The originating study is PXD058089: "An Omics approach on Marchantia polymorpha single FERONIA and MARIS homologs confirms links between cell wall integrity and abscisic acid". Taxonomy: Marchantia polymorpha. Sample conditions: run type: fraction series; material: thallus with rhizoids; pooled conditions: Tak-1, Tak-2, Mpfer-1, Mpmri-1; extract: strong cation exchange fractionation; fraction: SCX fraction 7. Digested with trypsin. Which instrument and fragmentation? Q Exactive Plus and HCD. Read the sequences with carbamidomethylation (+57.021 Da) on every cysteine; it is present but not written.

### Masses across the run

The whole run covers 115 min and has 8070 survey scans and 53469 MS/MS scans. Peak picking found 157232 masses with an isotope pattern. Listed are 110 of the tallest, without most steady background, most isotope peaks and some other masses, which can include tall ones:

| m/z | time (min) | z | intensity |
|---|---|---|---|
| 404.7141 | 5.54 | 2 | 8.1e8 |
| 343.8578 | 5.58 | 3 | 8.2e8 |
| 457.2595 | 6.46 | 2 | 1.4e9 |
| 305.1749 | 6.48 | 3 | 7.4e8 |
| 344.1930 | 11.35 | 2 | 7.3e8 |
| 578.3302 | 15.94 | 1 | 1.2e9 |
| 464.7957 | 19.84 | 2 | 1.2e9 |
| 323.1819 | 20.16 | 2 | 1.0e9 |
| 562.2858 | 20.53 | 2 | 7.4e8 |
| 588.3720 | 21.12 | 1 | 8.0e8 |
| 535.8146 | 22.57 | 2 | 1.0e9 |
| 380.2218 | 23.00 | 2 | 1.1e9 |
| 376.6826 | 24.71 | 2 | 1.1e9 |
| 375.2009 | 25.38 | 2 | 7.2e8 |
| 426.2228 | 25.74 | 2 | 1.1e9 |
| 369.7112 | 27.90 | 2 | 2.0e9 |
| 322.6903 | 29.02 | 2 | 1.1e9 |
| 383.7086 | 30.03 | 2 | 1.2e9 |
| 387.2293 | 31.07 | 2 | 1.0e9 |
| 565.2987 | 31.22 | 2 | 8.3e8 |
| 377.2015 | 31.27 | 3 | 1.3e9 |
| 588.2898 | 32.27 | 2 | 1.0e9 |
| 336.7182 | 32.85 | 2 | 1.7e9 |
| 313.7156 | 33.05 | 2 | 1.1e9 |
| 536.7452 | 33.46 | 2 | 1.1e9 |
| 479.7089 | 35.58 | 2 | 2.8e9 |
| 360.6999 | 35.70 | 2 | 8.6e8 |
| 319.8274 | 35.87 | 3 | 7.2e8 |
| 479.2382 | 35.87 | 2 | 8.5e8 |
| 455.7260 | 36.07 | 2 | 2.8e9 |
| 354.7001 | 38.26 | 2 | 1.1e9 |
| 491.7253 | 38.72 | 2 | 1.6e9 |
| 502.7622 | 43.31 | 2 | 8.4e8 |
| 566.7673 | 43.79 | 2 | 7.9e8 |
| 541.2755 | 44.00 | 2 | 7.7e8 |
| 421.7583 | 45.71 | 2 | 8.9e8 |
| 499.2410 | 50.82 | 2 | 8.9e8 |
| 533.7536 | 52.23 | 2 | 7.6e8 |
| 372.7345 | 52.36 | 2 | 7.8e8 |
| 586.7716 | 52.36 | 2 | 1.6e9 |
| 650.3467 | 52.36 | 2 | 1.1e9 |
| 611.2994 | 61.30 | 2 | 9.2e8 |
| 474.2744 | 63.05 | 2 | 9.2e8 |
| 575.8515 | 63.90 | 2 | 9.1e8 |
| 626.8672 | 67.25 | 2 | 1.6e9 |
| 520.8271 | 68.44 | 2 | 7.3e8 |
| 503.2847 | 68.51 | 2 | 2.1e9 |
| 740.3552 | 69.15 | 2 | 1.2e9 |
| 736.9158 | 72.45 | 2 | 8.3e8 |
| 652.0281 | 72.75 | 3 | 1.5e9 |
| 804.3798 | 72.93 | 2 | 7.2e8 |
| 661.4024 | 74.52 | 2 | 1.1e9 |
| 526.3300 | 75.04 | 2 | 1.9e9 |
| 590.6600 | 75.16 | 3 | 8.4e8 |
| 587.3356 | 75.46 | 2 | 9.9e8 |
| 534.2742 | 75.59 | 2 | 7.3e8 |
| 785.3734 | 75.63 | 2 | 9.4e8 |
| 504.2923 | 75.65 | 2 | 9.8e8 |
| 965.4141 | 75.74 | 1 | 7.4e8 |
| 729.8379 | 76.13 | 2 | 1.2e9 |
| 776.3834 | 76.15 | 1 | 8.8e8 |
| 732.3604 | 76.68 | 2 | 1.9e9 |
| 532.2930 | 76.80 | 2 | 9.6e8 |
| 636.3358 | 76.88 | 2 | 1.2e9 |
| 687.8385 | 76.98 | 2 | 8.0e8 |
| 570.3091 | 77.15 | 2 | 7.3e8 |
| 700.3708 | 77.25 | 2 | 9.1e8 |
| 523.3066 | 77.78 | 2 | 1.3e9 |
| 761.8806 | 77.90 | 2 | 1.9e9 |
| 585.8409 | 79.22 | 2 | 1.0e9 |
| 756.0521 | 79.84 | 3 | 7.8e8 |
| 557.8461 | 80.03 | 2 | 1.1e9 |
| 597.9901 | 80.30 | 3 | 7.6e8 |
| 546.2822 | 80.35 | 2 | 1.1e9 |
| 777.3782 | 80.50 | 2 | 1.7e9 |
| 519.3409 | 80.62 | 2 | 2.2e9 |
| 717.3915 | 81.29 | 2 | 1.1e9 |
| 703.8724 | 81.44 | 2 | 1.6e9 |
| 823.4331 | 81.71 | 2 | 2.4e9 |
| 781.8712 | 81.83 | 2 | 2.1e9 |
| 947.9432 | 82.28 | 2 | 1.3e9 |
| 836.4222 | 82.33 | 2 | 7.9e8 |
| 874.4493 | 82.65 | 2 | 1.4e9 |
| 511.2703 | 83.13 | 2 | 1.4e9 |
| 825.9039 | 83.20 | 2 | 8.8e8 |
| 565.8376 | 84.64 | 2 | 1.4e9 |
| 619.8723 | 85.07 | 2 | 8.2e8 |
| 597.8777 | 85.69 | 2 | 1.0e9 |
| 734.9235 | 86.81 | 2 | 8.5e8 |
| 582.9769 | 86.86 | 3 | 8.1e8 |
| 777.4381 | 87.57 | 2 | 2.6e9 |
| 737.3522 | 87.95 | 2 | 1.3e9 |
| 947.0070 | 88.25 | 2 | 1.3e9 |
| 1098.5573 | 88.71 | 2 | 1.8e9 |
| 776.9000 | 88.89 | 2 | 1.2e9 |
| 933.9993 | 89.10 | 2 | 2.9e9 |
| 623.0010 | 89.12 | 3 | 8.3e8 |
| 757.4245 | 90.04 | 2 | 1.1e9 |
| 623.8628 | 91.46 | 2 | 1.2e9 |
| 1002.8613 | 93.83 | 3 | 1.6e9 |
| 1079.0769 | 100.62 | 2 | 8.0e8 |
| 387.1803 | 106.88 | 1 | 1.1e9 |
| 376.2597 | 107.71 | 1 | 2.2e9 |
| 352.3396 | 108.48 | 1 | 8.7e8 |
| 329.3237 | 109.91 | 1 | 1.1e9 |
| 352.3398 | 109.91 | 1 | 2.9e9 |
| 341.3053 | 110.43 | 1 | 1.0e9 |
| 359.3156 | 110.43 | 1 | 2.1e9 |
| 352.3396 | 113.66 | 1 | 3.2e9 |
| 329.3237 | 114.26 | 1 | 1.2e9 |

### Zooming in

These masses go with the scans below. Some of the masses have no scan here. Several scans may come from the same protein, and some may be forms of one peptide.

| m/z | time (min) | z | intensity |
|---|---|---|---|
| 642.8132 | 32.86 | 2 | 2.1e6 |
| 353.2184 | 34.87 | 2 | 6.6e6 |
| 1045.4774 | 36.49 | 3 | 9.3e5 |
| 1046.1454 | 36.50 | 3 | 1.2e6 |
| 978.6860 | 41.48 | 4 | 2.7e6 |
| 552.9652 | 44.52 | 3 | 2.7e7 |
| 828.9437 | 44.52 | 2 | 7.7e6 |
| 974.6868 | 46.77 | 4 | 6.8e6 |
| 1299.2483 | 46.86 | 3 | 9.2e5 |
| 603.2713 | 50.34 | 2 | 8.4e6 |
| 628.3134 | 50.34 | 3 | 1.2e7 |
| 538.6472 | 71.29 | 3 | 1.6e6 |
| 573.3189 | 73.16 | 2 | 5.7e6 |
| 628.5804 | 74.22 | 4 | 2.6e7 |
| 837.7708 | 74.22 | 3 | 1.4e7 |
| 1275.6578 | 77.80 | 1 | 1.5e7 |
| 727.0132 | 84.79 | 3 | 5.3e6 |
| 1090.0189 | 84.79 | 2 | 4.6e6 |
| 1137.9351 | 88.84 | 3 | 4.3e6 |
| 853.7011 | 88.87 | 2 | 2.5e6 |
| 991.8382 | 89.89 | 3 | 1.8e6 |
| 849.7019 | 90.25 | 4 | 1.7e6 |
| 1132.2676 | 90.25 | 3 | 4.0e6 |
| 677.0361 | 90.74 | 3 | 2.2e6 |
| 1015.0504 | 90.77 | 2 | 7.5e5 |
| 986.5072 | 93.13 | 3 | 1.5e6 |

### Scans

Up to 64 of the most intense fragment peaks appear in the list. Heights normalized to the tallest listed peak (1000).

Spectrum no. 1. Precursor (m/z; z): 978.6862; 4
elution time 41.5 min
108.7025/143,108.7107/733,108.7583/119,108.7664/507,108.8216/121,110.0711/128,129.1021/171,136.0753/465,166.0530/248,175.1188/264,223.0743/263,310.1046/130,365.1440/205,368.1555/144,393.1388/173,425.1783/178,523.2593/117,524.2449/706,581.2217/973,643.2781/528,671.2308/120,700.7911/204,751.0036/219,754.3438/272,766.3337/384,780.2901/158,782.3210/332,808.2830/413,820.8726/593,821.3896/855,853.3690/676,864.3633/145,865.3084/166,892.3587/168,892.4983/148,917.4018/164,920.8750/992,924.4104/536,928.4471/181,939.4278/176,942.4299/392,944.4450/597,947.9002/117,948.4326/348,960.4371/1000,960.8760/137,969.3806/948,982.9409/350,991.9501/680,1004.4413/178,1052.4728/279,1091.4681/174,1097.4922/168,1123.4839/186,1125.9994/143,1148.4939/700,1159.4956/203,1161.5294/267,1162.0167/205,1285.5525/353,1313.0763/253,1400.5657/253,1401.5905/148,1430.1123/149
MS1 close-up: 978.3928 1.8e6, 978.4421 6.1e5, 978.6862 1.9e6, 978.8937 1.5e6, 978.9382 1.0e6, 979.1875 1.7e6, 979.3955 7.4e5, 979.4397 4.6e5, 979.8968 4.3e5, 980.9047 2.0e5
Identified fragments:
110.07: imm. H
136.08: imm. Y
166.05: y1
223.07: y2
310.10: y3
368.16: b3
425.18: b4
524.24: b5
581.22: y6
751.00: b22^3+
766.33: y8
820.87: b15^2+
853.37: y9
924.41: y10
939.43: b18-H2O^2+
948.43: b18^2+
982.94: b19-H2O^2+
991.95: b19^2+
1004.44: b10-H2O
1052.47: y11
1097.49: b21^2+
1123.48: y12
1126.00: b22^2+
1159.50: b11
1161.53: b23^2+
1313.08: b26^2+
1401.59: y14
1430.11: b28^2+
Top candidate: TEHGVPSQDAHPQQQPSASPNGASTDYAQASGKPSSSGM(ox) picked at isotope +1
Match confidence: 0.99
Competing matches: none
Source protein: a variant or close relative of J domain-containing protein (AXG93_684s1160, A0A176W703)

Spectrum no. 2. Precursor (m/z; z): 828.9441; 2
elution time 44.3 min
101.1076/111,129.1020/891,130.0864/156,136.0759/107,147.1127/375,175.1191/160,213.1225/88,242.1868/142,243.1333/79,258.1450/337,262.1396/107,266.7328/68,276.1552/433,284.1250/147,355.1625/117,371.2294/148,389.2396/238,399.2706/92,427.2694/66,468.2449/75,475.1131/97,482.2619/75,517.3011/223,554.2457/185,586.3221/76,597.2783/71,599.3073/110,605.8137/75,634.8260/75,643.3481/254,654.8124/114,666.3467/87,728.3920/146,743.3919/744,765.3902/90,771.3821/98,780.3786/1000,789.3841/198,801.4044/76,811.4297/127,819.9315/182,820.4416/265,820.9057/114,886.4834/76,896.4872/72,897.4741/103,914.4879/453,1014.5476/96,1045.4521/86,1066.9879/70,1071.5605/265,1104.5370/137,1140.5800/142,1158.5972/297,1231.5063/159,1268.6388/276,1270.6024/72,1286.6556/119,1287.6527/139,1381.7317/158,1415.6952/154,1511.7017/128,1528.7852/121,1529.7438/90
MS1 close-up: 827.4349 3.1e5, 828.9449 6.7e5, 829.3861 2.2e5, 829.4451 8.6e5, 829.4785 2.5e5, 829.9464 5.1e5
Identified fragments:
101.11: a1
129.10: y1-H2O
130.09: y1-NH3
147.11: y1
242.19: b2
243.13: internal LE
258.15: y2-H2O
276.16: y2
284.13: internal PEG
355.16: internal PEGA
371.23: b3
389.24: y3
468.24: internal PEGAI
482.26: b4-NH3
517.30: y5
586.32: b5
599.31: b12^2+
634.83: b13^2+
643.35: b6
743.39: y7
801.40: b8
819.93: precursor-H2O^2+
820.44: precursor-NH3^2+
896.49: b9-H2O
897.47: b9-NH3
914.49: b9
1014.55: y10
1071.56: y11
1140.58: b11
1158.60: y12
1268.64: b13
1286.66: y13
1287.65: y13 iso1
1381.73: b14
1415.70: y14
1528.79: y15
Top candidate: KLEQSGGTLPEGAIEK
Match confidence: 0.99
Competing matches: none
Source protein: J domain-containing protein (AXG93_684s1160, A0A176W703)
Apparently also in the isolation window: KGQIGEVNYDYEDK (2+), giving y2 262.14, y4 554.25, y8 1045.45, b10 1104.54, y10 1231.51

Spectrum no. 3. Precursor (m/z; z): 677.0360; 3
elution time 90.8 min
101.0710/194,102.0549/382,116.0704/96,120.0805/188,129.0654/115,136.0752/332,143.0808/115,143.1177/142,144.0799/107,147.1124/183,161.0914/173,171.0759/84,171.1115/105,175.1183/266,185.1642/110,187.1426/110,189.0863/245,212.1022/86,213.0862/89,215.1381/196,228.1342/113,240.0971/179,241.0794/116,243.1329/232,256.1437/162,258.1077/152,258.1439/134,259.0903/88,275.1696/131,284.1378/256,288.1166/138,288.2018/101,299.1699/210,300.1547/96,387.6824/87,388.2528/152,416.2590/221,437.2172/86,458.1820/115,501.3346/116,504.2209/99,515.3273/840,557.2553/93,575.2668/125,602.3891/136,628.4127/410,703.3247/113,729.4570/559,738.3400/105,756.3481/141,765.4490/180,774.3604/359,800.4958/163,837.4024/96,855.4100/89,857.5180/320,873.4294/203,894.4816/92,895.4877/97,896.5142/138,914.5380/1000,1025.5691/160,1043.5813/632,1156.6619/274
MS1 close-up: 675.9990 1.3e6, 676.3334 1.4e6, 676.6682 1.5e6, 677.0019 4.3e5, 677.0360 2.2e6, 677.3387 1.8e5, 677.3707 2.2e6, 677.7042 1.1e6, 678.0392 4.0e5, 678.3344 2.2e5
Identified fragments:
101.07: imm. Q
102.05: imm. E
129.07: internal GA
143.12: internal AV-CO
161.09: a2
171.08: b2-H2O
171.11: internal AV
175.12: y1
187.14: internal TI-CO
189.09: b2
215.14: internal TI
228.13: internal VQ
243.13: internal IE
258.11: b3-H2O
288.12: internal SEA
288.20: y2
299.17: internal AVQ
300.15: internal EAV
416.26: y3
458.18: b5-H2O
515.33: y4
557.26: b6-H2O
575.27: b6
628.41: y5
703.32: b7
729.46: y6
756.35: b8-H2O
774.36: b8
800.50: y7
855.41: b9-H2O
857.52: y8
873.43: b9
914.54: y9
1025.57: y10-H2O
1043.58: y10
1156.66: y11
Top candidate: STSEAVQAVIEGGATIVQIR
Match confidence: 0.99
Competing matches: none
Source protein: thiamine phosphate synthase (AXG93_1217s1600, A0A176VT76)
Apparently also in the isolation window: EEPWYGLEQEYTLLQK (3+), giving y1 147.11, b2 259.09, y2 275.17, y3 388.25, y4 501.33, y5 602.39, y6 765.45

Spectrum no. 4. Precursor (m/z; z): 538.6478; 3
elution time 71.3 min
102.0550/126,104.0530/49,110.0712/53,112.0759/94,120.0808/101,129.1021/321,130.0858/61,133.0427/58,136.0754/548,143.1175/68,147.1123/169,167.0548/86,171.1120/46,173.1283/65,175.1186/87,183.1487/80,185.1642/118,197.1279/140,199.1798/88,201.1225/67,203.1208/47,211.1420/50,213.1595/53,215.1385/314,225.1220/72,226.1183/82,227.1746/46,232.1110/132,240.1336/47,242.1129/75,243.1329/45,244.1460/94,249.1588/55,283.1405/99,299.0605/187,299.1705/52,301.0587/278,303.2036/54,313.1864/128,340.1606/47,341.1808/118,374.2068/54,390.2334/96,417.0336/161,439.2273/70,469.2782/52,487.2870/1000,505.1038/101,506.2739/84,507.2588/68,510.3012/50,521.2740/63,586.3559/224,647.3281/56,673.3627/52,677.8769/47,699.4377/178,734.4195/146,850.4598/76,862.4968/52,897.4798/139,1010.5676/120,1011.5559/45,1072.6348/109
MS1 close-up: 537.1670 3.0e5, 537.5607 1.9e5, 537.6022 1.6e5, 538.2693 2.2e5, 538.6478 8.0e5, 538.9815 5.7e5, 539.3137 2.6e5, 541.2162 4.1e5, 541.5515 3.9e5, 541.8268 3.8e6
Identified fragments:
102.06: a1
129.10: y1-H2O
130.09: y1-NH3
136.08: imm. Y
143.12: internal LG-CO
147.11: y1
171.11: internal LG
183.15: internal PL-CO
185.16: internal LV-CO
197.13: internal VP
211.14: internal PL
213.16: internal LV
215.14: a2
225.12: b2-H2O
242.11: internal PSG
243.13: b2
244.15: y5^2+
303.20: y3
341.18: internal VPSG
374.21: internal PLY
390.23: y4
469.28: y5-H2O
487.29: y5
506.27: b9-NH3^2+
586.36: y6
699.44: y7
734.42: b14^2+
862.50: y8
897.48: b8-H2O
1010.57: b9-H2O
1011.56: b9-NH3
1072.63: y10
Top candidate: ELGNKPLYLVPSGVK
Match confidence: 0.99
Competing matches: none
Source protein: Metallo-beta-lactamase domain-containing protein (MARPO_0083s0006, A0A2R6WJJ7)

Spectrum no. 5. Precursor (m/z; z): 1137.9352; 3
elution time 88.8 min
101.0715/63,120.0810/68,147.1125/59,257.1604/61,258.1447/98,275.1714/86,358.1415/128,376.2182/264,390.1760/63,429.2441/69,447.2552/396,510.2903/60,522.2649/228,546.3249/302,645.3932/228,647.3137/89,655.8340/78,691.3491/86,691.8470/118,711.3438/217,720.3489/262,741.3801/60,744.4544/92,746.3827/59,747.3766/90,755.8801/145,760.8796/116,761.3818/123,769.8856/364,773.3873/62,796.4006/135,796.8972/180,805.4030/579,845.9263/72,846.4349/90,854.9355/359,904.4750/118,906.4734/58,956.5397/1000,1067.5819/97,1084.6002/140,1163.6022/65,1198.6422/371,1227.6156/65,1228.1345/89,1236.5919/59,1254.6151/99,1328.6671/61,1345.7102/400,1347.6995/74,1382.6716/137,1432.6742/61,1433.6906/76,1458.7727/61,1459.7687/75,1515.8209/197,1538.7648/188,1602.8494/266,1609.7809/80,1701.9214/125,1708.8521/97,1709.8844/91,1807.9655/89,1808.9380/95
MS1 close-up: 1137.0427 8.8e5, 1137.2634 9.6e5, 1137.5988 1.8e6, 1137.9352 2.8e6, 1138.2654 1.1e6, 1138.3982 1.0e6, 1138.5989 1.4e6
Identified fragments:
101.07: imm. Q
120.08: imm. F
147.11: y1
257.16: y2-H2O
258.14: y2-NH3
275.17: y2
358.14: b3-H2O
376.22: y3
390.18: internal FNQ
429.24: y4-H2O
447.26: y4
510.29: internal PDVVV
546.32: y5
645.39: y6
691.85: b12^2+
711.34: b13-H2O^2+
720.35: b13^2+
744.45: y7
760.88: b14-H2O^2+
761.38: b14-H2O^2+ iso1
769.89: b14^2+
796.40: b15-H2O^2+
796.90: b15-NH3^2+
805.40: b15^2+
845.93: b16-H2O^2+
846.43: b16-NH3^2+
854.94: b16^2+
904.48: b17^2+
956.54: y9
1067.58: y10-NH3
1084.60: y10
1163.60: b22^2+
1198.64: y11
1227.62: b23^2+
1236.59: b11-H2O
1254.62: b11
1345.71: y12
1382.67: b12
1515.82: y14
1538.76: b14
1602.85: y15
1609.78: b15
1701.92: y16
1708.85: b16
Top candidate: EVM(ox)ASPRPEQLQGVAVVSGLFNQPDVVVATQK picked at isotope +2
Match confidence: 0.99
Competing matches: none
Source protein: thiamine phosphate synthase (AXG93_1217s1600, A0A176VT76)

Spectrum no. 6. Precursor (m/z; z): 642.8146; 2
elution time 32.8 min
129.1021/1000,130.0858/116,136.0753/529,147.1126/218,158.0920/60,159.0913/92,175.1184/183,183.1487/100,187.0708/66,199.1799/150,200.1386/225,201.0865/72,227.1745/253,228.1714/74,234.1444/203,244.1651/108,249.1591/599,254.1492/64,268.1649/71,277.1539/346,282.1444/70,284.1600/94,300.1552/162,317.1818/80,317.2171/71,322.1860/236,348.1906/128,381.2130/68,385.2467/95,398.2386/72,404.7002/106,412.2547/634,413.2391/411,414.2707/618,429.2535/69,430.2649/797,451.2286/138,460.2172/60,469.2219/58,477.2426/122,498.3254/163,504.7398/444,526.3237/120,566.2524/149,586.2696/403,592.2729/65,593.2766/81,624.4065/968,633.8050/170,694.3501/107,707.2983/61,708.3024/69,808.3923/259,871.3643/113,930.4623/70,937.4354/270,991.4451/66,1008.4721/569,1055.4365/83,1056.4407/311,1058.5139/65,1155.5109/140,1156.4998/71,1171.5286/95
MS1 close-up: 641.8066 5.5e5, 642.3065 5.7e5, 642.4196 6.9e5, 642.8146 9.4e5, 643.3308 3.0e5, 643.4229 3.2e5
Identified fragments:
136.08: imm. Y
158.09: y1-NH3
175.12: y1
249.16: a2
277.15: b2
322.19: y2
348.19: b3
404.70: y6^2+
451.23: y3
460.22: y7-H2O^2+
469.22: y7^2+
504.74: y8^2+
566.25: y4
586.27: y9^2+
633.81: precursor-H2O^2+
694.35: y5
808.39: y6
937.44: y7
991.45: y8-NH3
1008.47: y8
1171.53: y9
Top candidate: LYAENKDEFR
Match confidence: 0.99
Competing matches: none
Source protein: J domain-containing protein (AXG93_684s1160, A0A176W703)

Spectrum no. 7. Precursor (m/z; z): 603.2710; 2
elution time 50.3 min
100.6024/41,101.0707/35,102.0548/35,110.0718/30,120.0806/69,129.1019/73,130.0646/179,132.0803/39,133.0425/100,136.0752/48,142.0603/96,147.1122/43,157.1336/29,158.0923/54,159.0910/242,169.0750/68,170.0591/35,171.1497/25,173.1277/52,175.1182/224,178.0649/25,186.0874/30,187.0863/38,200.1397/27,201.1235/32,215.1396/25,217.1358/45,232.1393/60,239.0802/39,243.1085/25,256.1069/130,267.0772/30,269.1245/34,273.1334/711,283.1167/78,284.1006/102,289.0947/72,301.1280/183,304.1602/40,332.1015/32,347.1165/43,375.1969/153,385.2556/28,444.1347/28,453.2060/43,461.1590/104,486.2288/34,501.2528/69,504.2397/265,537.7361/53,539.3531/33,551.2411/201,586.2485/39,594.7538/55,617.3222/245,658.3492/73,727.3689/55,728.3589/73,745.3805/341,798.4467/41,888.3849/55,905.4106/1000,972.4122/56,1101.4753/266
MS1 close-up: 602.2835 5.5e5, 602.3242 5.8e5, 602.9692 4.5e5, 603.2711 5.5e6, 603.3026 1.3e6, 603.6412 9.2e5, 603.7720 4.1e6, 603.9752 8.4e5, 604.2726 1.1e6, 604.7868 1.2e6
Identified fragments:
101.07: imm. Q
102.05: imm. E
133.04: imm. C(cam)
158.09: y1-NH3
159.09: imm. W
175.12: y1
273.13: a2
283.12: b2-H2O
284.10: b2-NH3
289.09: internal CQ
301.13: b2
304.16: y2
347.12: internal WC
375.20: y3
444.13: b3-NH3
453.21: y7^2+
461.16: b3
486.23: y4-H2O
504.24: y4
537.74: y8-NH3^2+
594.75: precursor-NH3^2+
617.32: y5
727.37: y6-H2O
728.36: y6-NH3
745.38: y6
888.38: y7-NH3
905.41: y7
Top candidate: NWCQIEAER
Match confidence: 0.99
Competing matches: none
Source protein: J domain-containing protein (AXG93_684s1160, A0A176W703)

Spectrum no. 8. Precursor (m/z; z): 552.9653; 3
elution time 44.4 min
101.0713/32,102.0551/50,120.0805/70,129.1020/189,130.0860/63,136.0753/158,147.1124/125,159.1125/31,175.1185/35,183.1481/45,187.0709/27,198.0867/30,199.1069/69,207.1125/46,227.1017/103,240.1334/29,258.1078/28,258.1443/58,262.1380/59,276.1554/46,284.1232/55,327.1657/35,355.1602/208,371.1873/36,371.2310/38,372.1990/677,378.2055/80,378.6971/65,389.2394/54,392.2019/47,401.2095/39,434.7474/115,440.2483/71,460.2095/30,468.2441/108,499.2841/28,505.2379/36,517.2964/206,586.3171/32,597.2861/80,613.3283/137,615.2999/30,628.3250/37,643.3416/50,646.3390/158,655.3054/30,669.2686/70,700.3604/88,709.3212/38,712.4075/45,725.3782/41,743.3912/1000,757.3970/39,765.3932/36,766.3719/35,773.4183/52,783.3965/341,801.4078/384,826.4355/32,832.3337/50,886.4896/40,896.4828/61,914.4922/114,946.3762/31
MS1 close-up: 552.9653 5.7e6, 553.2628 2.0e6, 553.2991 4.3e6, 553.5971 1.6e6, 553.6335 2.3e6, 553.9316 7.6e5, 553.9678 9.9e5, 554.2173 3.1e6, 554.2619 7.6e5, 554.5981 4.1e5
Same neutral mass as scan 2, at another charge and at about the same time. Shared peaks include scan 2's b6, b8, b9, y1, y2, y3, y5 and y7.
Identified fragments:
101.07: imm. Q
102.06: imm. E
129.10: y1-H2O
130.09: y1-NH3
147.11: y1
187.07: internal EG
199.11: internal PE-CO
227.10: internal PE
258.11: internal EQ
258.14: y2-H2O
276.16: y2
284.12: internal PEG
355.16: internal PEGA
371.23: b3
372.20: y7^2+
389.24: y3
392.20: b8-H2O^2+
401.21: b8^2+
468.24: internal PEGAI
499.28: b4
517.30: y5
586.32: b5
597.29: internal PEGAIE
628.33: y6-H2O
643.34: b6
646.34: y6
700.36: b7
725.38: y7-H2O
743.39: y7
773.42: a8
783.40: b8-H2O
801.41: b8
896.48: b9-H2O
914.49: b9
Top candidate: KLEQSGGTLPEGAIEK
Match confidence: 0.99
Competing matches: none
Source protein: J domain-containing protein (AXG93_684s1160, A0A176W703)

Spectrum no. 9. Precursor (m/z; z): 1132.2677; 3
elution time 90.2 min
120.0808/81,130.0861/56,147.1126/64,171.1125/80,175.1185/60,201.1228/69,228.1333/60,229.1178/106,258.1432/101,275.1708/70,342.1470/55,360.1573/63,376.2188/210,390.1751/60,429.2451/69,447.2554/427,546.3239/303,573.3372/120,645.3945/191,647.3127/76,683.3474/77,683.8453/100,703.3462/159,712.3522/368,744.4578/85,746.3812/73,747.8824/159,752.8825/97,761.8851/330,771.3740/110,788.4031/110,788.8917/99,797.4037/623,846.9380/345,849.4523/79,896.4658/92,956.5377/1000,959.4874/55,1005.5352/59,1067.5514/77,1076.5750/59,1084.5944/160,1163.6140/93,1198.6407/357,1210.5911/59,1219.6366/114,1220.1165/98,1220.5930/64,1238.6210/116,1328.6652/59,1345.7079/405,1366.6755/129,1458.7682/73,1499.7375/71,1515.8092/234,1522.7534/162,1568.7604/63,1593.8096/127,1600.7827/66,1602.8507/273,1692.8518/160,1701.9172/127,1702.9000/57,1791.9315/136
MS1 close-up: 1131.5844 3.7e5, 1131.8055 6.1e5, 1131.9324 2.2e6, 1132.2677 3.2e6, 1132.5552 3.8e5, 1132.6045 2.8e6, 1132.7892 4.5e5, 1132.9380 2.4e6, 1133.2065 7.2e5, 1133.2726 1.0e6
Identified fragments:
120.08: imm. F
130.09: y1-NH3
147.11: y1
171.11: internal VA
201.12: a2
228.13: internal GVA
229.12: b2
258.14: y2-NH3
275.17: y2
342.15: b3-H2O
360.16: b3
376.22: y3
390.18: internal FNQ
429.25: y4-H2O
447.26: y4
546.32: y5
645.39: y6
683.85: b12^2+
703.35: b13-H2O^2+
712.35: b13^2+
744.46: y7
752.88: b14-H2O^2+
761.89: b14^2+
771.37: b7
788.40: b15-H2O^2+
788.89: b15-NH3^2+
797.40: b15^2+
846.94: b16^2+
896.47: b17^2+
956.54: y9
959.49: b19-H2O^2+
1084.59: y10
1198.64: y11
1219.64: b23^2+
1220.59: b11-H2O
1238.62: b11
1328.67: y12-NH3
1345.71: y12
1366.68: b12
1515.81: y14
1522.75: b14
1593.81: b15
1602.85: y15
1692.85: b16
1701.92: y16
1791.93: b17
Top candidate: EVMASPRPEQLQGVAVVSGLFNQPDVVVATQK picked at isotope +1
Match confidence: 0.99
Competing matches: none
Source protein: thiamine phosphate synthase (AXG93_1217s1600, A0A176VT76)

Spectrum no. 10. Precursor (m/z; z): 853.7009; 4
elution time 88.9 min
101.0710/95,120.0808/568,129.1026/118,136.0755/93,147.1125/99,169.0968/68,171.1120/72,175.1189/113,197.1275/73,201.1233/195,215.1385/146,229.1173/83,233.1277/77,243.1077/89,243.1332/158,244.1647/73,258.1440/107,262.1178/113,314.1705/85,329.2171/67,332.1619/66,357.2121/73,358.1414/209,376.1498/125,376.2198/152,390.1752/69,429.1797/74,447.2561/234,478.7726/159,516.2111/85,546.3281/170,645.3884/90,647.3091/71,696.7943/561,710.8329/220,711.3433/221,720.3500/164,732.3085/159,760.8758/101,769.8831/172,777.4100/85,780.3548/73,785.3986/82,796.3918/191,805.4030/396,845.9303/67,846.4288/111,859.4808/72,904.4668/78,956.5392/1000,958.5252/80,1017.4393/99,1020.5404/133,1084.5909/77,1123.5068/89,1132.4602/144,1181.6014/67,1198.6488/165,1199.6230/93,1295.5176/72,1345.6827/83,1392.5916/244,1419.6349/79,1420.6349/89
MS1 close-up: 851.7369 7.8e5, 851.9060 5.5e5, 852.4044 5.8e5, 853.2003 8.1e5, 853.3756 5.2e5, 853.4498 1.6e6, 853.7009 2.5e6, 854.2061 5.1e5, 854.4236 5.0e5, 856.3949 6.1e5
Identified fragments:
101.07: imm. Q
120.08: imm. F
129.10: y1-H2O
147.11: y1
171.11: internal VA
201.12: a2
229.12: b2
243.11: internal NQ
258.14: y2-NH3
262.12: internal FN
314.17: internal DVV
357.21: internal AVVS
358.14: b3-H2O
376.15: b3
376.22: y3
390.18: internal FNQ
429.18: b4-H2O
447.26: y4
478.77: y9^2+
516.21: b5-H2O
546.33: y5
645.39: y6
711.34: b13-H2O^2+
720.35: b13^2+
760.88: b14-H2O^2+
769.88: b14^2+
796.39: b15-H2O^2+
805.40: b15^2+
845.93: b16-H2O^2+
846.43: b16-NH3^2+
859.48: y8
904.47: b17^2+
956.54: y9
1084.59: y10
1123.51: b10-H2O
1181.60: y11-NH3
1198.65: y11
Top candidate: EVM(ox)ASPRPEQLQGVAVVSGLFNQPDVVVATQK picked at isotope +2
Match confidence: 0.85
Competing matches: anything else (prob. 0.15)
Source protein: thiamine phosphate synthase (AXG93_1217s1600, A0A176VT76)

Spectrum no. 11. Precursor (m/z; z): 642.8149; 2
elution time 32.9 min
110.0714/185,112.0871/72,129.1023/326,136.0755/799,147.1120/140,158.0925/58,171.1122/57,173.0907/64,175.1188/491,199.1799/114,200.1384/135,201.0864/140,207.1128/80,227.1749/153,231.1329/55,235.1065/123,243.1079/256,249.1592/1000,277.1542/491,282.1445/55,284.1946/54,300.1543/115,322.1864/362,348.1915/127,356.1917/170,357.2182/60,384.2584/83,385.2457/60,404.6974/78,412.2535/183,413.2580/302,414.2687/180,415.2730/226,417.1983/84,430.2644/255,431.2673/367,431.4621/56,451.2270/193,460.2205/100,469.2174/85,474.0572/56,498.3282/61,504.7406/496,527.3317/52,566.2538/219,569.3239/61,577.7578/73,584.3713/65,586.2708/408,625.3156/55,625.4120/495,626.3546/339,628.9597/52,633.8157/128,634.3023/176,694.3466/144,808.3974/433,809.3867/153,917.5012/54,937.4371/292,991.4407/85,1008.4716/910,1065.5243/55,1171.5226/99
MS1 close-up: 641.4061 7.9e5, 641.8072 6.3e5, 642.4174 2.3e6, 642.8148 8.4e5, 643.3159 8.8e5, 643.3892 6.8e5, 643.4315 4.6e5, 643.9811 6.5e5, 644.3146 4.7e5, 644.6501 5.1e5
Same precursor as scan 6 and at about the same time. The peaks in common include that scan's y6, y6^2+, y7, y7^2+, y8, y8^2+, y9 and y9^2+.
Identified fragments:
112.09: imm. R-NH3
136.08: imm. Y
158.09: y1-NH3
173.09: internal AE-CO
175.12: y1
201.09: internal AE
207.11: internal YA-CO
235.11: internal YA
249.16: a2
277.15: b2
322.19: y2
348.19: b3
404.70: y6^2+
451.23: y3
460.22: y7-H2O^2+
469.22: y7^2+
504.74: y8^2+
566.25: y4
577.76: y9-NH3^2+
586.27: y9^2+
633.82: precursor-H2O^2+
634.30: precursor-NH3^2+
694.35: y5
808.40: y6
937.44: y7
991.44: y8-NH3
1008.47: y8
1171.52: y9
Top candidate: LYAENKDEFR
Match confidence: 0.99
Competing matches: none
Source protein: J domain-containing protein (AXG93_684s1160, A0A176W703)

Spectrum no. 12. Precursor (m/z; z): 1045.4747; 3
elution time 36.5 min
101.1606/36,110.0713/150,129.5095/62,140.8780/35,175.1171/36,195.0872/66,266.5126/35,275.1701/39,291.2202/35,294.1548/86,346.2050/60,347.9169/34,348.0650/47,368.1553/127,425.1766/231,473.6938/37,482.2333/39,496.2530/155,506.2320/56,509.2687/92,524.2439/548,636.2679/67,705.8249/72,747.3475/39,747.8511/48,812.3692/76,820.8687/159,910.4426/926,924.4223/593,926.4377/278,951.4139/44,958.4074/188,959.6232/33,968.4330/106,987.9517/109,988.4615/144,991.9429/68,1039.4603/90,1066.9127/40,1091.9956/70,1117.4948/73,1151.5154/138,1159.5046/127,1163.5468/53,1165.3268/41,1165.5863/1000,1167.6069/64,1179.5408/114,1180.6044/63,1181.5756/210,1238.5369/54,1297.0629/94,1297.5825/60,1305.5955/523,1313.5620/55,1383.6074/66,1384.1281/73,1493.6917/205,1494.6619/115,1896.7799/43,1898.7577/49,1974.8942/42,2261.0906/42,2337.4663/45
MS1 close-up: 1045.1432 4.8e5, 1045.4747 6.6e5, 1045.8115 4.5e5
Identified fragments:
110.07: imm. H
275.17: y2
294.15: internal HGV
346.21: y3
368.16: b3
425.18: b4
482.23: internal PQQQ
506.23: b5-H2O
509.27: y4
524.24: b5
636.27: internal PSQDAH
747.35: y15^2+
747.85: b14-H2O^2+
812.37: y7
820.87: b15^2+
951.41: b9
987.95: y19^2+
988.46: y19^2+ iso1
991.94: b19^2+
1039.46: precursor-NH3^3+
1092.00: y21^2+
1117.49: b22-NH3^2+
1151.52: y11
1159.50: b11
1238.54: b12-H2O
1297.06: y25-NH3^2+
1305.60: y25^2+
1383.61: y27^2+
1493.69: y15
1494.66: b14-H2O
1974.89: y19
Top candidate: TEHGVPSQDAHPQQQPSASPNGASTDYAQK picked at isotope +1
Match confidence: 0.90
Competing matches: none
Source protein: J domain-containing protein (AXG93_684s1160, A0A176W703)

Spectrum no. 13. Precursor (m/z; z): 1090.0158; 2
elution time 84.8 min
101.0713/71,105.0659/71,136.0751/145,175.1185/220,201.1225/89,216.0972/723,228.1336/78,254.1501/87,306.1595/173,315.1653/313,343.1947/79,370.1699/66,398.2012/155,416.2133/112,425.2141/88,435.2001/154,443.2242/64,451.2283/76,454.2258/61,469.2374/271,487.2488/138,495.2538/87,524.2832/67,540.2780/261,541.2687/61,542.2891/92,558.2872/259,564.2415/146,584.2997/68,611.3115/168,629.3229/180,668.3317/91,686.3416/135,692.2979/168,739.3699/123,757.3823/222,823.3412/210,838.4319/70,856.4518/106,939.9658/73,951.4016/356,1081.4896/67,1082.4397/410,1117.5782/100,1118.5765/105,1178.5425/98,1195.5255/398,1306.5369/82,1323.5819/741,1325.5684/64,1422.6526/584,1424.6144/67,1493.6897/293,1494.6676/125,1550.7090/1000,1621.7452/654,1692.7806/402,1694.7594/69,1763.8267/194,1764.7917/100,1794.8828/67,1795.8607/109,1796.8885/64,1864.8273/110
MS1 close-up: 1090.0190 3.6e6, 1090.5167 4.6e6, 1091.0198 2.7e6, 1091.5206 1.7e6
Identified fragments:
101.07: imm. Q
175.12: y1
201.12: internal VT
216.10: b2
228.13: internal QV
306.16: y2
315.17: b3
343.19: internal VTAA
398.20: b4-H2O
416.21: b4
435.20: y3
469.24: b5-H2O
487.25: b5
540.28: b6-H2O
558.29: b6
564.24: y4
611.31: b7-H2O
629.32: b7
668.33: b8-H2O
686.34: b8
692.30: y5
739.37: b9-H2O
757.38: b9
823.34: y6
838.43: b10-H2O
856.45: b10
951.40: y7
1082.44: y8
1195.53: y9
1323.58: y10
1422.65: y11
1493.69: y12
1550.71: y13
1621.75: y14
1692.78: y15
1763.83: y16
Top candidate: SQVTAAAGAVQLMQMQEEMR
Match confidence: 0.99
Competing matches: none
Source protein: J domain-containing protein (AXG93_684s1160, A0A176W703)

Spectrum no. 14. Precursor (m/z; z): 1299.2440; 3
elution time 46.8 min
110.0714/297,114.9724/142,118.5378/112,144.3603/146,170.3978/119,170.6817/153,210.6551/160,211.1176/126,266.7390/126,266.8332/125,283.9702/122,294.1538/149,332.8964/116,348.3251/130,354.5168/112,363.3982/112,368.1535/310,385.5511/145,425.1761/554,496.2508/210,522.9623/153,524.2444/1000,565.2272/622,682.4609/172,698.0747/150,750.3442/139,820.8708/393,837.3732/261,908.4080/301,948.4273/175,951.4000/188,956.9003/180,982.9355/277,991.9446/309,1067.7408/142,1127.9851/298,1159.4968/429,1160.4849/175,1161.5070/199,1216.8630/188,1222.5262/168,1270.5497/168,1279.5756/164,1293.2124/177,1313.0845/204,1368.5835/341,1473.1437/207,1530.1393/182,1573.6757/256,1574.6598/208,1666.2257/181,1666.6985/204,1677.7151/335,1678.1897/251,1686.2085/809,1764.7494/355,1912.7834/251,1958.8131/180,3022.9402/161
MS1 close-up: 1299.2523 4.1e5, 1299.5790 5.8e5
Identified fragments:
110.07: imm. H
294.15: internal HGV
368.15: b3
425.18: b4
496.25: a5
524.24: b5
565.23: y6
750.34: y8
820.87: b15^2+
837.37: y9
908.41: y10
948.43: b18^2+
951.40: b9
956.90: y20^2+
982.94: b19-H2O^2+
991.94: b19^2+
1127.99: y24^2+
1159.50: b11
1161.51: b23^2+
1270.55: y13
1293.21: precursor-NH3^3+
1313.08: b26^2+
1368.58: y14-NH3
1530.14: y31^2+
1573.68: y16
1677.72: y34-NH3^2+
1686.21: y34^2+
1912.78: y20
Top candidate: TEHGVPSQDAHPQQQPSASPNGASTDYAQASGKPSSSGM picked at isotope +1
Match confidence: 0.90
Competing matches: none
Source protein: a variant or close relative of J domain-containing protein (AXG93_684s1160, A0A176W703)

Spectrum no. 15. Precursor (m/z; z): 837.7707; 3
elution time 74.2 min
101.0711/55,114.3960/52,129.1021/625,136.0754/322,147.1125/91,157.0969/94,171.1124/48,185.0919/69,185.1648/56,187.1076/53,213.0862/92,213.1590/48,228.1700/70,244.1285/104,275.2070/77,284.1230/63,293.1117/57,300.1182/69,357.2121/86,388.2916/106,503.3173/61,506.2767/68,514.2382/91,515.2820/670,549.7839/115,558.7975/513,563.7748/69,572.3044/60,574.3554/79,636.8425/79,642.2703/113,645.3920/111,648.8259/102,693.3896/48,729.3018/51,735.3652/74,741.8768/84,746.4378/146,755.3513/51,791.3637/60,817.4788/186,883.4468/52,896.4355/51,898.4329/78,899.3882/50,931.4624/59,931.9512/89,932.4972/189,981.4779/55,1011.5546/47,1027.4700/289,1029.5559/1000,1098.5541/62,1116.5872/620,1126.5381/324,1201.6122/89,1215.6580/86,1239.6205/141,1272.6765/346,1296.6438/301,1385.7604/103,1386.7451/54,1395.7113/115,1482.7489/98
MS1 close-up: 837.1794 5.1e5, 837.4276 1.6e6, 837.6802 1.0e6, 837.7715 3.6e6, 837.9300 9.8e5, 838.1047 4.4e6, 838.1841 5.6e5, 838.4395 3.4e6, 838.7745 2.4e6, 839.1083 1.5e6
Identified fragments:
101.07: imm. Q
129.10: y1-H2O
136.08: imm. Y
147.11: y1
157.10: internal GV
171.11: internal LG
185.09: internal SP
185.16: internal VL-CO
187.11: internal VS
213.09: internal PD
213.16: internal VL
228.17: b2
244.13: internal KD
275.21: y2
284.12: internal PDA
293.11: internal YE
300.12: internal SPD
357.21: internal DIK
388.29: y3
503.32: y4
506.28: y10-H2O^2+
514.24: b8^2+
515.28: y10^2+
558.80: y11^2+
563.77: b9^2+
572.30: b5
574.36: y5
636.84: y13^2+
645.39: y6
648.83: b11^2+
693.39: y14^2+
735.37: b6
741.88: b13^2+
746.44: y7
817.48: y8
898.43: b7
932.50: y9
1011.55: y10-H2O
1027.47: b8
1029.56: y10
1116.59: y11
1126.54: b9
1215.66: y12
1239.62: b10
1272.68: y13
1296.64: b11
1385.76: y14
1395.71: b12
1482.75: b13
Top candidate: VKDTQYYEVLGVSPDATAADIKK
Match confidence: 0.99
Competing matches: none
Source protein: J domain-containing protein (AXG93_684s1160, A0A176W703)

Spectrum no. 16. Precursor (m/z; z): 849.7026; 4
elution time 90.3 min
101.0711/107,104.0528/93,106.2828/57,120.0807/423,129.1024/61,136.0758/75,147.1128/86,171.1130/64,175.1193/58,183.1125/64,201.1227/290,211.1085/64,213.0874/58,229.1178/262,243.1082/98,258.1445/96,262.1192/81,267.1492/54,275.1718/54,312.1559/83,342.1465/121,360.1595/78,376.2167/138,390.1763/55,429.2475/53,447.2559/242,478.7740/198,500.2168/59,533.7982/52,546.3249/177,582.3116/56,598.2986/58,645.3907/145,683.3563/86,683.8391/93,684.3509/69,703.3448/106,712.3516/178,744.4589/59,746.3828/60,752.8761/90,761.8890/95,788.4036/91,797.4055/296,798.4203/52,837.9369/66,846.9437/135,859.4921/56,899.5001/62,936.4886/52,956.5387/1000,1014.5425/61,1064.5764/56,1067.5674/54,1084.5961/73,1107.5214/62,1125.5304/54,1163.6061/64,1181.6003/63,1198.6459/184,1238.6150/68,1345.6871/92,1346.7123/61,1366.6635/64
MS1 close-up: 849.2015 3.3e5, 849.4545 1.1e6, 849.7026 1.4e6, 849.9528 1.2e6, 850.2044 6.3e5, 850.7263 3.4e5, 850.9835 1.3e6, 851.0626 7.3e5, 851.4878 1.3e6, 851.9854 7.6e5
Identified fragments:
101.07: imm. Q
104.05: imm. M
120.08: imm. F
129.10: y1-H2O
147.11: y1
171.11: internal VA
201.12: a2
211.11: b2-H2O
213.09: internal PD
229.12: b2
243.11: internal NQ
258.14: y2-NH3
262.12: internal FN
275.17: y2
312.16: internal PDV
342.15: b3-H2O
360.16: b3
376.22: y3
390.18: internal FNQ
429.25: y4-H2O
447.26: y4
478.77: y9^2+
500.22: b5-H2O
533.80: y10-H2O^2+
546.32: y5
645.39: y6
683.84: b12^2+
703.34: b13-H2O^2+
712.35: b13^2+
744.46: y7
752.88: b14-H2O^2+
761.89: b14^2+
788.40: b15-H2O^2+
797.41: b15^2+
837.94: b16-H2O^2+
846.94: b16^2+
859.49: y8
956.54: y9
1014.54: y20^2+
1067.57: y10-NH3
1084.60: y10
1107.52: b10-H2O
1125.53: b10
1181.60: y11-NH3
1198.65: y11
1238.62: b11
1345.69: y12
1366.66: b12
Top candidate: EVMASPRPEQLQGVAVVSGLFNQPDVVVATQK picked at isotope +2
Match confidence: 0.99
Competing matches: none
Source protein: thiamine phosphate synthase (AXG93_1217s1600, A0A176VT76)

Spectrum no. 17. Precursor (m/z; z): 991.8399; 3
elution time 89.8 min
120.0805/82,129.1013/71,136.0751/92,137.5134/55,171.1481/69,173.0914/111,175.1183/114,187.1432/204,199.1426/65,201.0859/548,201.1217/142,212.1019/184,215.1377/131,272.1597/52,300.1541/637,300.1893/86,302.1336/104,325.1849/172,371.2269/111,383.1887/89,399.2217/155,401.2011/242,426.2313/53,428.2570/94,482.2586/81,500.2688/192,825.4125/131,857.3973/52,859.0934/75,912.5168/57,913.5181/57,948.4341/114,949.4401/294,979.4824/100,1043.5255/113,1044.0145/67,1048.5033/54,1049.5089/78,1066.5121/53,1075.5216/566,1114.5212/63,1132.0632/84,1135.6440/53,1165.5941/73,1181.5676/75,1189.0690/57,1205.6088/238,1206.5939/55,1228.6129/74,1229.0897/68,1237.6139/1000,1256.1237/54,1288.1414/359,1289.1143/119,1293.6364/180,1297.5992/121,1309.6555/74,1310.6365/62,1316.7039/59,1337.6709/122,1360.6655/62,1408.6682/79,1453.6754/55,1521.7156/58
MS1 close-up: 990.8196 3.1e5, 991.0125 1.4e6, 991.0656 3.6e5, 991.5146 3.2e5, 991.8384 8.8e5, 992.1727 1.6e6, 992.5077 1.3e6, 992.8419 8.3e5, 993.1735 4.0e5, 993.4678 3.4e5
Identified fragments:
129.10: y1-H2O
171.15: internal VV-CO
173.09: a2
187.14: internal TL-CO
199.14: internal VV
201.09: b2
201.12: internal VT
212.10: internal PN
215.14: internal TL
272.16: a3
300.15: b3
300.19: internal VVT
325.18: internal PNL
371.23: a4
399.22: b4
401.20: internal GTLE
426.23: internal TPNL
482.26: b5-H2O
500.27: b5
979.48: y8
1043.53: y20-CH4SO^2+
1066.51: y20-H2O^2+
1075.52: y20^2+
1132.06: y21^2+
1205.61: y23-CH4SO^2+
1228.61: y23-H2O^2+
1229.09: y23-NH3^2+
1237.61: y23^2+
1288.14: y24^2+
1293.64: y12
1337.67: y25^2+
1408.67: y13
Top candidate: AEVVTPNLPEASMLLDGASVGTLEEM(ox)RK
Match confidence: 0.90
Competing matches: none
Source protein: thiamine phosphate synthase (AXG93_1217s1600, A0A176VT76)

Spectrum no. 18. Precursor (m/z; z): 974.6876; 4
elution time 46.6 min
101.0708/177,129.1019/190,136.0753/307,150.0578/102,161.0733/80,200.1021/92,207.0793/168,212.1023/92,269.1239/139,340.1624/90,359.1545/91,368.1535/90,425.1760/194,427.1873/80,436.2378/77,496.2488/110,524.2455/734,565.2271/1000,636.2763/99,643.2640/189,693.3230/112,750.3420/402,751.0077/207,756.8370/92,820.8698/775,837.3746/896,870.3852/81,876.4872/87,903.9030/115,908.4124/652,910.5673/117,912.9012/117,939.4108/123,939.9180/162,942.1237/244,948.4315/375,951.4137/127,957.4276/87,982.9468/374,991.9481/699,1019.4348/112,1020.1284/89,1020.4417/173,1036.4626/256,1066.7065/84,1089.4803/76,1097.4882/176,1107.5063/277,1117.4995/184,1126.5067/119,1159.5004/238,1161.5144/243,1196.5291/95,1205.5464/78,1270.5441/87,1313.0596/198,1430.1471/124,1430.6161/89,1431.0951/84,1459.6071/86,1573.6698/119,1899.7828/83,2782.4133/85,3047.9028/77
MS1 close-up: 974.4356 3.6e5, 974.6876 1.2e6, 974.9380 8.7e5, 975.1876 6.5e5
Identified fragments:
101.07: imm. Q
136.08: imm. Y
150.06: y1
200.10: internal AQ
207.08: y2
212.10: internal PN
269.12: internal PNG
340.16: a3
359.15: internal PSSS
368.15: b3
425.18: b4
496.25: a5
524.25: b5
565.23: y6
693.32: y7
750.34: y8
751.01: b22^3+
756.84: b14^2+
820.87: b15^2+
837.37: y9
903.90: b17-H2O^2+
908.41: y10
912.90: b17^2+
939.92: b18-NH3^2+
948.43: b18^2+
951.41: b9
982.95: b19-H2O^2+
991.95: b19^2+
1019.43: y11-NH3
1020.13: b30^3+
1020.44: y31^3+
1036.46: y11
1089.48: y12-H2O
1097.49: b21^2+
1107.51: y12
1117.50: b22-NH3^2+
1159.50: b11
1161.51: b23^2+
1196.53: b24-NH3^2+
1313.06: b26^2+
1430.15: b28^2+
1573.67: y16
Top candidate: TEHGVPSQDAHPQQQPSASPNGASTDYAQASGKPSSSGM picked at isotope +1
Match confidence: 0.98
Competing matches: none
Source protein: a variant or close relative of J domain-containing protein (AXG93_684s1160, A0A176W703)

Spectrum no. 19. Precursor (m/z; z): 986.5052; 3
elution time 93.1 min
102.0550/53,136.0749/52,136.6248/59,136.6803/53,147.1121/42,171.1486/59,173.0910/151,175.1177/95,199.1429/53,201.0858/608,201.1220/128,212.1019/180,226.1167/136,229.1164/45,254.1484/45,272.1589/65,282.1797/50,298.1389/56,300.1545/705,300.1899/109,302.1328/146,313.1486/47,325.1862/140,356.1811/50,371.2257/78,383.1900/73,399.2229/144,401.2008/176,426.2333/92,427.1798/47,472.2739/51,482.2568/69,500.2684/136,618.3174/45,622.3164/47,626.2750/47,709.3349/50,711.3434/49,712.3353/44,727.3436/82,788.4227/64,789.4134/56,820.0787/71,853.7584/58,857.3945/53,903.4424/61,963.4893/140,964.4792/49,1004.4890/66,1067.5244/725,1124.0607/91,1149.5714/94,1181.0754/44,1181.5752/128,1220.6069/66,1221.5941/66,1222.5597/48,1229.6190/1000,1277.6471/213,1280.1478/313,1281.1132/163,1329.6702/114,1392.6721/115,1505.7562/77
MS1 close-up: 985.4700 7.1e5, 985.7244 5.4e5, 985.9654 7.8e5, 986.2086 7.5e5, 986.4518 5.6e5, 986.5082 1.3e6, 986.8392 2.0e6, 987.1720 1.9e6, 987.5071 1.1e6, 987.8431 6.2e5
Relative to scan 17, the neutral mass is about 16.00 Da lighter. Shared peaks include that scan's b2, b3, b4 and b5. Shifted by that mass, divided by the ion's charge: scan 17's y8 to 963.49, y12 to 1277.65, y13 to 1392.67, y20^2+ to 1067.52, y21^2+ to 1124.06.
Identified fragments:
102.06: imm. E
147.11: y1
171.15: internal VV-CO
173.09: a2
199.14: internal VV
201.09: b2
201.12: internal VT
212.10: internal PN
229.12: internal EV
272.16: a3
282.18: internal VVT-H2O
298.14: internal PEA
300.15: b3
300.19: internal VVT
313.15: internal TPN
325.19: internal PNL
371.23: a4
399.22: b4
401.20: internal GTLE
426.23: internal TPNL
472.27: a5
500.27: b5
622.32: internal PNLPEA
963.49: y8
1067.52: y20^2+
1124.06: y21^2+
1181.08: y22^2+
1229.62: y23^2+
1277.65: y12
1280.15: y24^2+
1329.67: y25^2+
1392.67: y13
1505.76: y14
Top candidate: AEVVTPNLPEASMLLDGASVGTLEEMRK
Match confidence: 0.99
Competing matches: none
Source protein: thiamine phosphate synthase (AXG93_1217s1600, A0A176VT76)

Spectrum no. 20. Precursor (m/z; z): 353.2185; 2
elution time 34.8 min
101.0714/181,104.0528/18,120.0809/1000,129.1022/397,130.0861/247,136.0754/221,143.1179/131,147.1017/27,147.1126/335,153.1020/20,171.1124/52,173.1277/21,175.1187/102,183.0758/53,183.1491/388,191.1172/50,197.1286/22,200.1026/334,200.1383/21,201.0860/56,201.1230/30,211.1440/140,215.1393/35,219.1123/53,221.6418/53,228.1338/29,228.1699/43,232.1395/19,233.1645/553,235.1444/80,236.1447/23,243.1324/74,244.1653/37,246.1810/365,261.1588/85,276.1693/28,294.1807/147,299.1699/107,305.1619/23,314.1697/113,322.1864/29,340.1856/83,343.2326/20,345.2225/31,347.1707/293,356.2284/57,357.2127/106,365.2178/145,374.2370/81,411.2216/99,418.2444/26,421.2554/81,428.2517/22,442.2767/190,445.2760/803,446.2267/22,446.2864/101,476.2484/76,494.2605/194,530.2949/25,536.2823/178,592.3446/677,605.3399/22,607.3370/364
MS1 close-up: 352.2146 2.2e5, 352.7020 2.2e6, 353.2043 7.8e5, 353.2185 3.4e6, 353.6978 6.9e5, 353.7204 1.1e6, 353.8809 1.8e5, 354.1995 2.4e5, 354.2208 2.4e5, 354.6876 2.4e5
Identified fragments: no assignments
Top candidate: unidentified

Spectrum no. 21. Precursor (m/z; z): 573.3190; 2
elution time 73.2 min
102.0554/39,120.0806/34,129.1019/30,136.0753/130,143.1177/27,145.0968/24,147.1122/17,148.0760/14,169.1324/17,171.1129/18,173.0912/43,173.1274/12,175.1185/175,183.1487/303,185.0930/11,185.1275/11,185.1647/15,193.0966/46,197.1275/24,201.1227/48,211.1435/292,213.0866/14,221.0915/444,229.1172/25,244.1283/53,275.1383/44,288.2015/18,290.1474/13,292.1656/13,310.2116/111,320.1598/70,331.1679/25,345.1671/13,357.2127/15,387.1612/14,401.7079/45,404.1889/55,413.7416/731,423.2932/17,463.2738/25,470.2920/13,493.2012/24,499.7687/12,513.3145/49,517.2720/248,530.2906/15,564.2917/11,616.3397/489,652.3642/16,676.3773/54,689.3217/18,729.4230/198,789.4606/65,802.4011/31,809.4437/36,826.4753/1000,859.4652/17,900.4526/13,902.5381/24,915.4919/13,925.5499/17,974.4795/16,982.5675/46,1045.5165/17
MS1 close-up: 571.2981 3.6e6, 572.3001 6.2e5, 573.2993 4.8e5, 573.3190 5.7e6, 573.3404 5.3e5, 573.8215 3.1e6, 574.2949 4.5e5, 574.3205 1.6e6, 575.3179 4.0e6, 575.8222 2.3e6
Identified fragments:
136.08: imm. Y
169.13: internal VP-CO
175.12: y1
183.15: internal PL-CO
193.10: a2
197.13: internal VP
211.14: internal PL
221.09: b2
290.15: y2
292.17: a3
310.21: internal VPL
320.16: b3
387.16: y3-NH3
404.19: y3
413.74: y7^2+
423.29: internal PLVI
463.27: y8^2+
517.27: y4
530.29: b5
616.34: y5
652.36: internal PLVIND
729.42: y6
809.44: y7-NH3
826.48: y7
925.55: y8
982.57: y9
Top candidate: YGVPLVINDR
Match confidence: 0.99
Competing matches: none
Source protein: thiamine phosphate synthase (AXG93_1217s1600, A0A176VT76)

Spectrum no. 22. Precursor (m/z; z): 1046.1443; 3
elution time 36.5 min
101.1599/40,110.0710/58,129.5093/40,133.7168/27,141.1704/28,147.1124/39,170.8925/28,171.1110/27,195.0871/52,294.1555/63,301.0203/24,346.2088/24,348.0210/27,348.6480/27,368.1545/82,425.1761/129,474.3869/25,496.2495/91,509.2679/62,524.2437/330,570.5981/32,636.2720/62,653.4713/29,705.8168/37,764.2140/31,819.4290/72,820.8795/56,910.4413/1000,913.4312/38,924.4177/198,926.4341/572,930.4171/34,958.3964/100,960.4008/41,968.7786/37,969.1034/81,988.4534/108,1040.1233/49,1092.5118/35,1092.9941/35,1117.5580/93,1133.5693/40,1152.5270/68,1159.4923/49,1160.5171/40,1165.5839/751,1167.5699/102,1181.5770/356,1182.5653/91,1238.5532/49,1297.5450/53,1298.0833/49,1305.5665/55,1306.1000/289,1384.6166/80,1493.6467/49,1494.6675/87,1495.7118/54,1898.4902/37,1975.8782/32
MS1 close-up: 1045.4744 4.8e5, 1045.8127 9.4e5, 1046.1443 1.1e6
Identified fragments:
110.07: imm. H
147.11: y1
294.16: internal HGV
346.21: y3
368.15: b3
425.18: b4
496.25: a5
509.27: y4
524.24: b5
636.27: internal PSQDAH
820.88: b15^2+
968.78: y28^3+
988.45: y19^2+
1092.51: y21^2+
1152.53: y11
1159.49: b11
1238.55: b12-H2O
1306.10: y25^2+
1384.62: b13
1494.67: y15
1975.88: y19
Top candidate: TEHGVPSQDAHPQQQPSASPN(deam)GASTDYAQK picked at isotope +2
Match confidence: 0.90
Competing matches: none
Source protein: J domain-containing protein (AXG93_684s1160, A0A176W703)

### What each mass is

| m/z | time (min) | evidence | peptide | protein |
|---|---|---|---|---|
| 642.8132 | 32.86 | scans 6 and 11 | LYAENKDEFR | J domain-containing protein (A0A176W703) |
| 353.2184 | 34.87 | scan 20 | unassigned | - |
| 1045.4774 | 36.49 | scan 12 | TEHGVPSQDAHPQQQPSASPNGASTDYAQK picked at isotope +1 | J domain-containing protein (A0A176W703) |
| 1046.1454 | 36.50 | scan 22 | TEHGVPSQDAHPQQQPSASPN(deam)GASTDYAQK picked at isotope +2 | J domain-containing protein (A0A176W703) |
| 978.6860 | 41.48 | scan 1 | TEHGVPSQDAHPQQQPSASPNGASTDYAQASGKPSSSGM(ox) picked at isotope +1 | a variant or close relative of J domain-containing protein (A0A176W703) |
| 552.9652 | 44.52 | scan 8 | KLEQSGGTLPEGAIEK | J domain-containing protein (A0A176W703) |
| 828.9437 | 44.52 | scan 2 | KLEQSGGTLPEGAIEK | J domain-containing protein (A0A176W703) |
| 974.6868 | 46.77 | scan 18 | TEHGVPSQDAHPQQQPSASPNGASTDYAQASGKPSSSGM picked at isotope +1 | a variant or close relative of J domain-containing protein (A0A176W703) |
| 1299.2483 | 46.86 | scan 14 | TEHGVPSQDAHPQQQPSASPNGASTDYAQASGKPSSSGM picked at isotope +1 | a variant or close relative of J domain-containing protein (A0A176W703) |
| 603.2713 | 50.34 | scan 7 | NWCQIEAER | J domain-containing protein (A0A176W703) |
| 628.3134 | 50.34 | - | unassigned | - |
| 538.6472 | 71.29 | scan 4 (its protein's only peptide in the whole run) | ELGNKPLYLVPSGVK | Metallo-beta-lactamase domain-containing protein (A0A2R6WJJ7) (rests on one peptide) |
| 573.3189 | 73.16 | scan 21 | YGVPLVINDR | thiamine phosphate synthase (A0A176VT76) |
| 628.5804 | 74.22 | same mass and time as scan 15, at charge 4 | VKDTQYYEVLGVSPDATAADIKK | J domain-containing protein (A0A176W703) |
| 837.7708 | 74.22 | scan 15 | VKDTQYYEVLGVSPDATAADIKK | J domain-containing protein (A0A176W703) |
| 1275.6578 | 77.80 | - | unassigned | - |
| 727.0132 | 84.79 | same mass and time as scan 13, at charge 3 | SQVTAAAGAVQLMQMQEEMR | J domain-containing protein (A0A176W703) |
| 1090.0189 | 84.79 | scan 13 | SQVTAAAGAVQLMQMQEEMR | J domain-containing protein (A0A176W703) |
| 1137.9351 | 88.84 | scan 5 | EVM(ox)ASPRPEQLQGVAVVSGLFNQPDVVVATQK picked at isotope +2 | thiamine phosphate synthase (A0A176VT76) |
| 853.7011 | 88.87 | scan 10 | EVM(ox)ASPRPEQLQGVAVVSGLFNQPDVVVATQK picked at isotope +2 | thiamine phosphate synthase (A0A176VT76) |
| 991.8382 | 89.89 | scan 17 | AEVVTPNLPEASMLLDGASVGTLEEM(ox)RK | thiamine phosphate synthase (A0A176VT76) |
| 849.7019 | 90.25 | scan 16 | EVMASPRPEQLQGVAVVSGLFNQPDVVVATQK picked at isotope +2 | thiamine phosphate synthase (A0A176VT76) |
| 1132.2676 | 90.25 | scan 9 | EVMASPRPEQLQGVAVVSGLFNQPDVVVATQK picked at isotope +1 | thiamine phosphate synthase (A0A176VT76) |
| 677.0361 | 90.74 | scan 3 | STSEAVQAVIEGGATIVQIR | thiamine phosphate synthase (A0A176VT76) |
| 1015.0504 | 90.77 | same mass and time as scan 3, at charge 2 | STSEAVQAVIEGGATIVQIR | thiamine phosphate synthase (A0A176VT76) |
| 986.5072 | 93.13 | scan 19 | AEVVTPNLPEASMLLDGASVGTLEEMRK | thiamine phosphate synthase (A0A176VT76) |

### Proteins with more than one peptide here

- Scans 1, 2, 6, 7, 8, 11, 12, 13, 14, 15, 18 and 22: 7 peptides of J domain-containing protein (AXG93_684s1160, A0A176W703) or of its close relatives.
- Scans 3, 5, 9, 10, 16, 17, 19 and 21: 4 peptides of thiamine phosphate synthase (AXG93_1217s1600, A0A176VT76). These scans cover residues 219-246, 386-405, 428-437 and 538-569 of its 586 residues.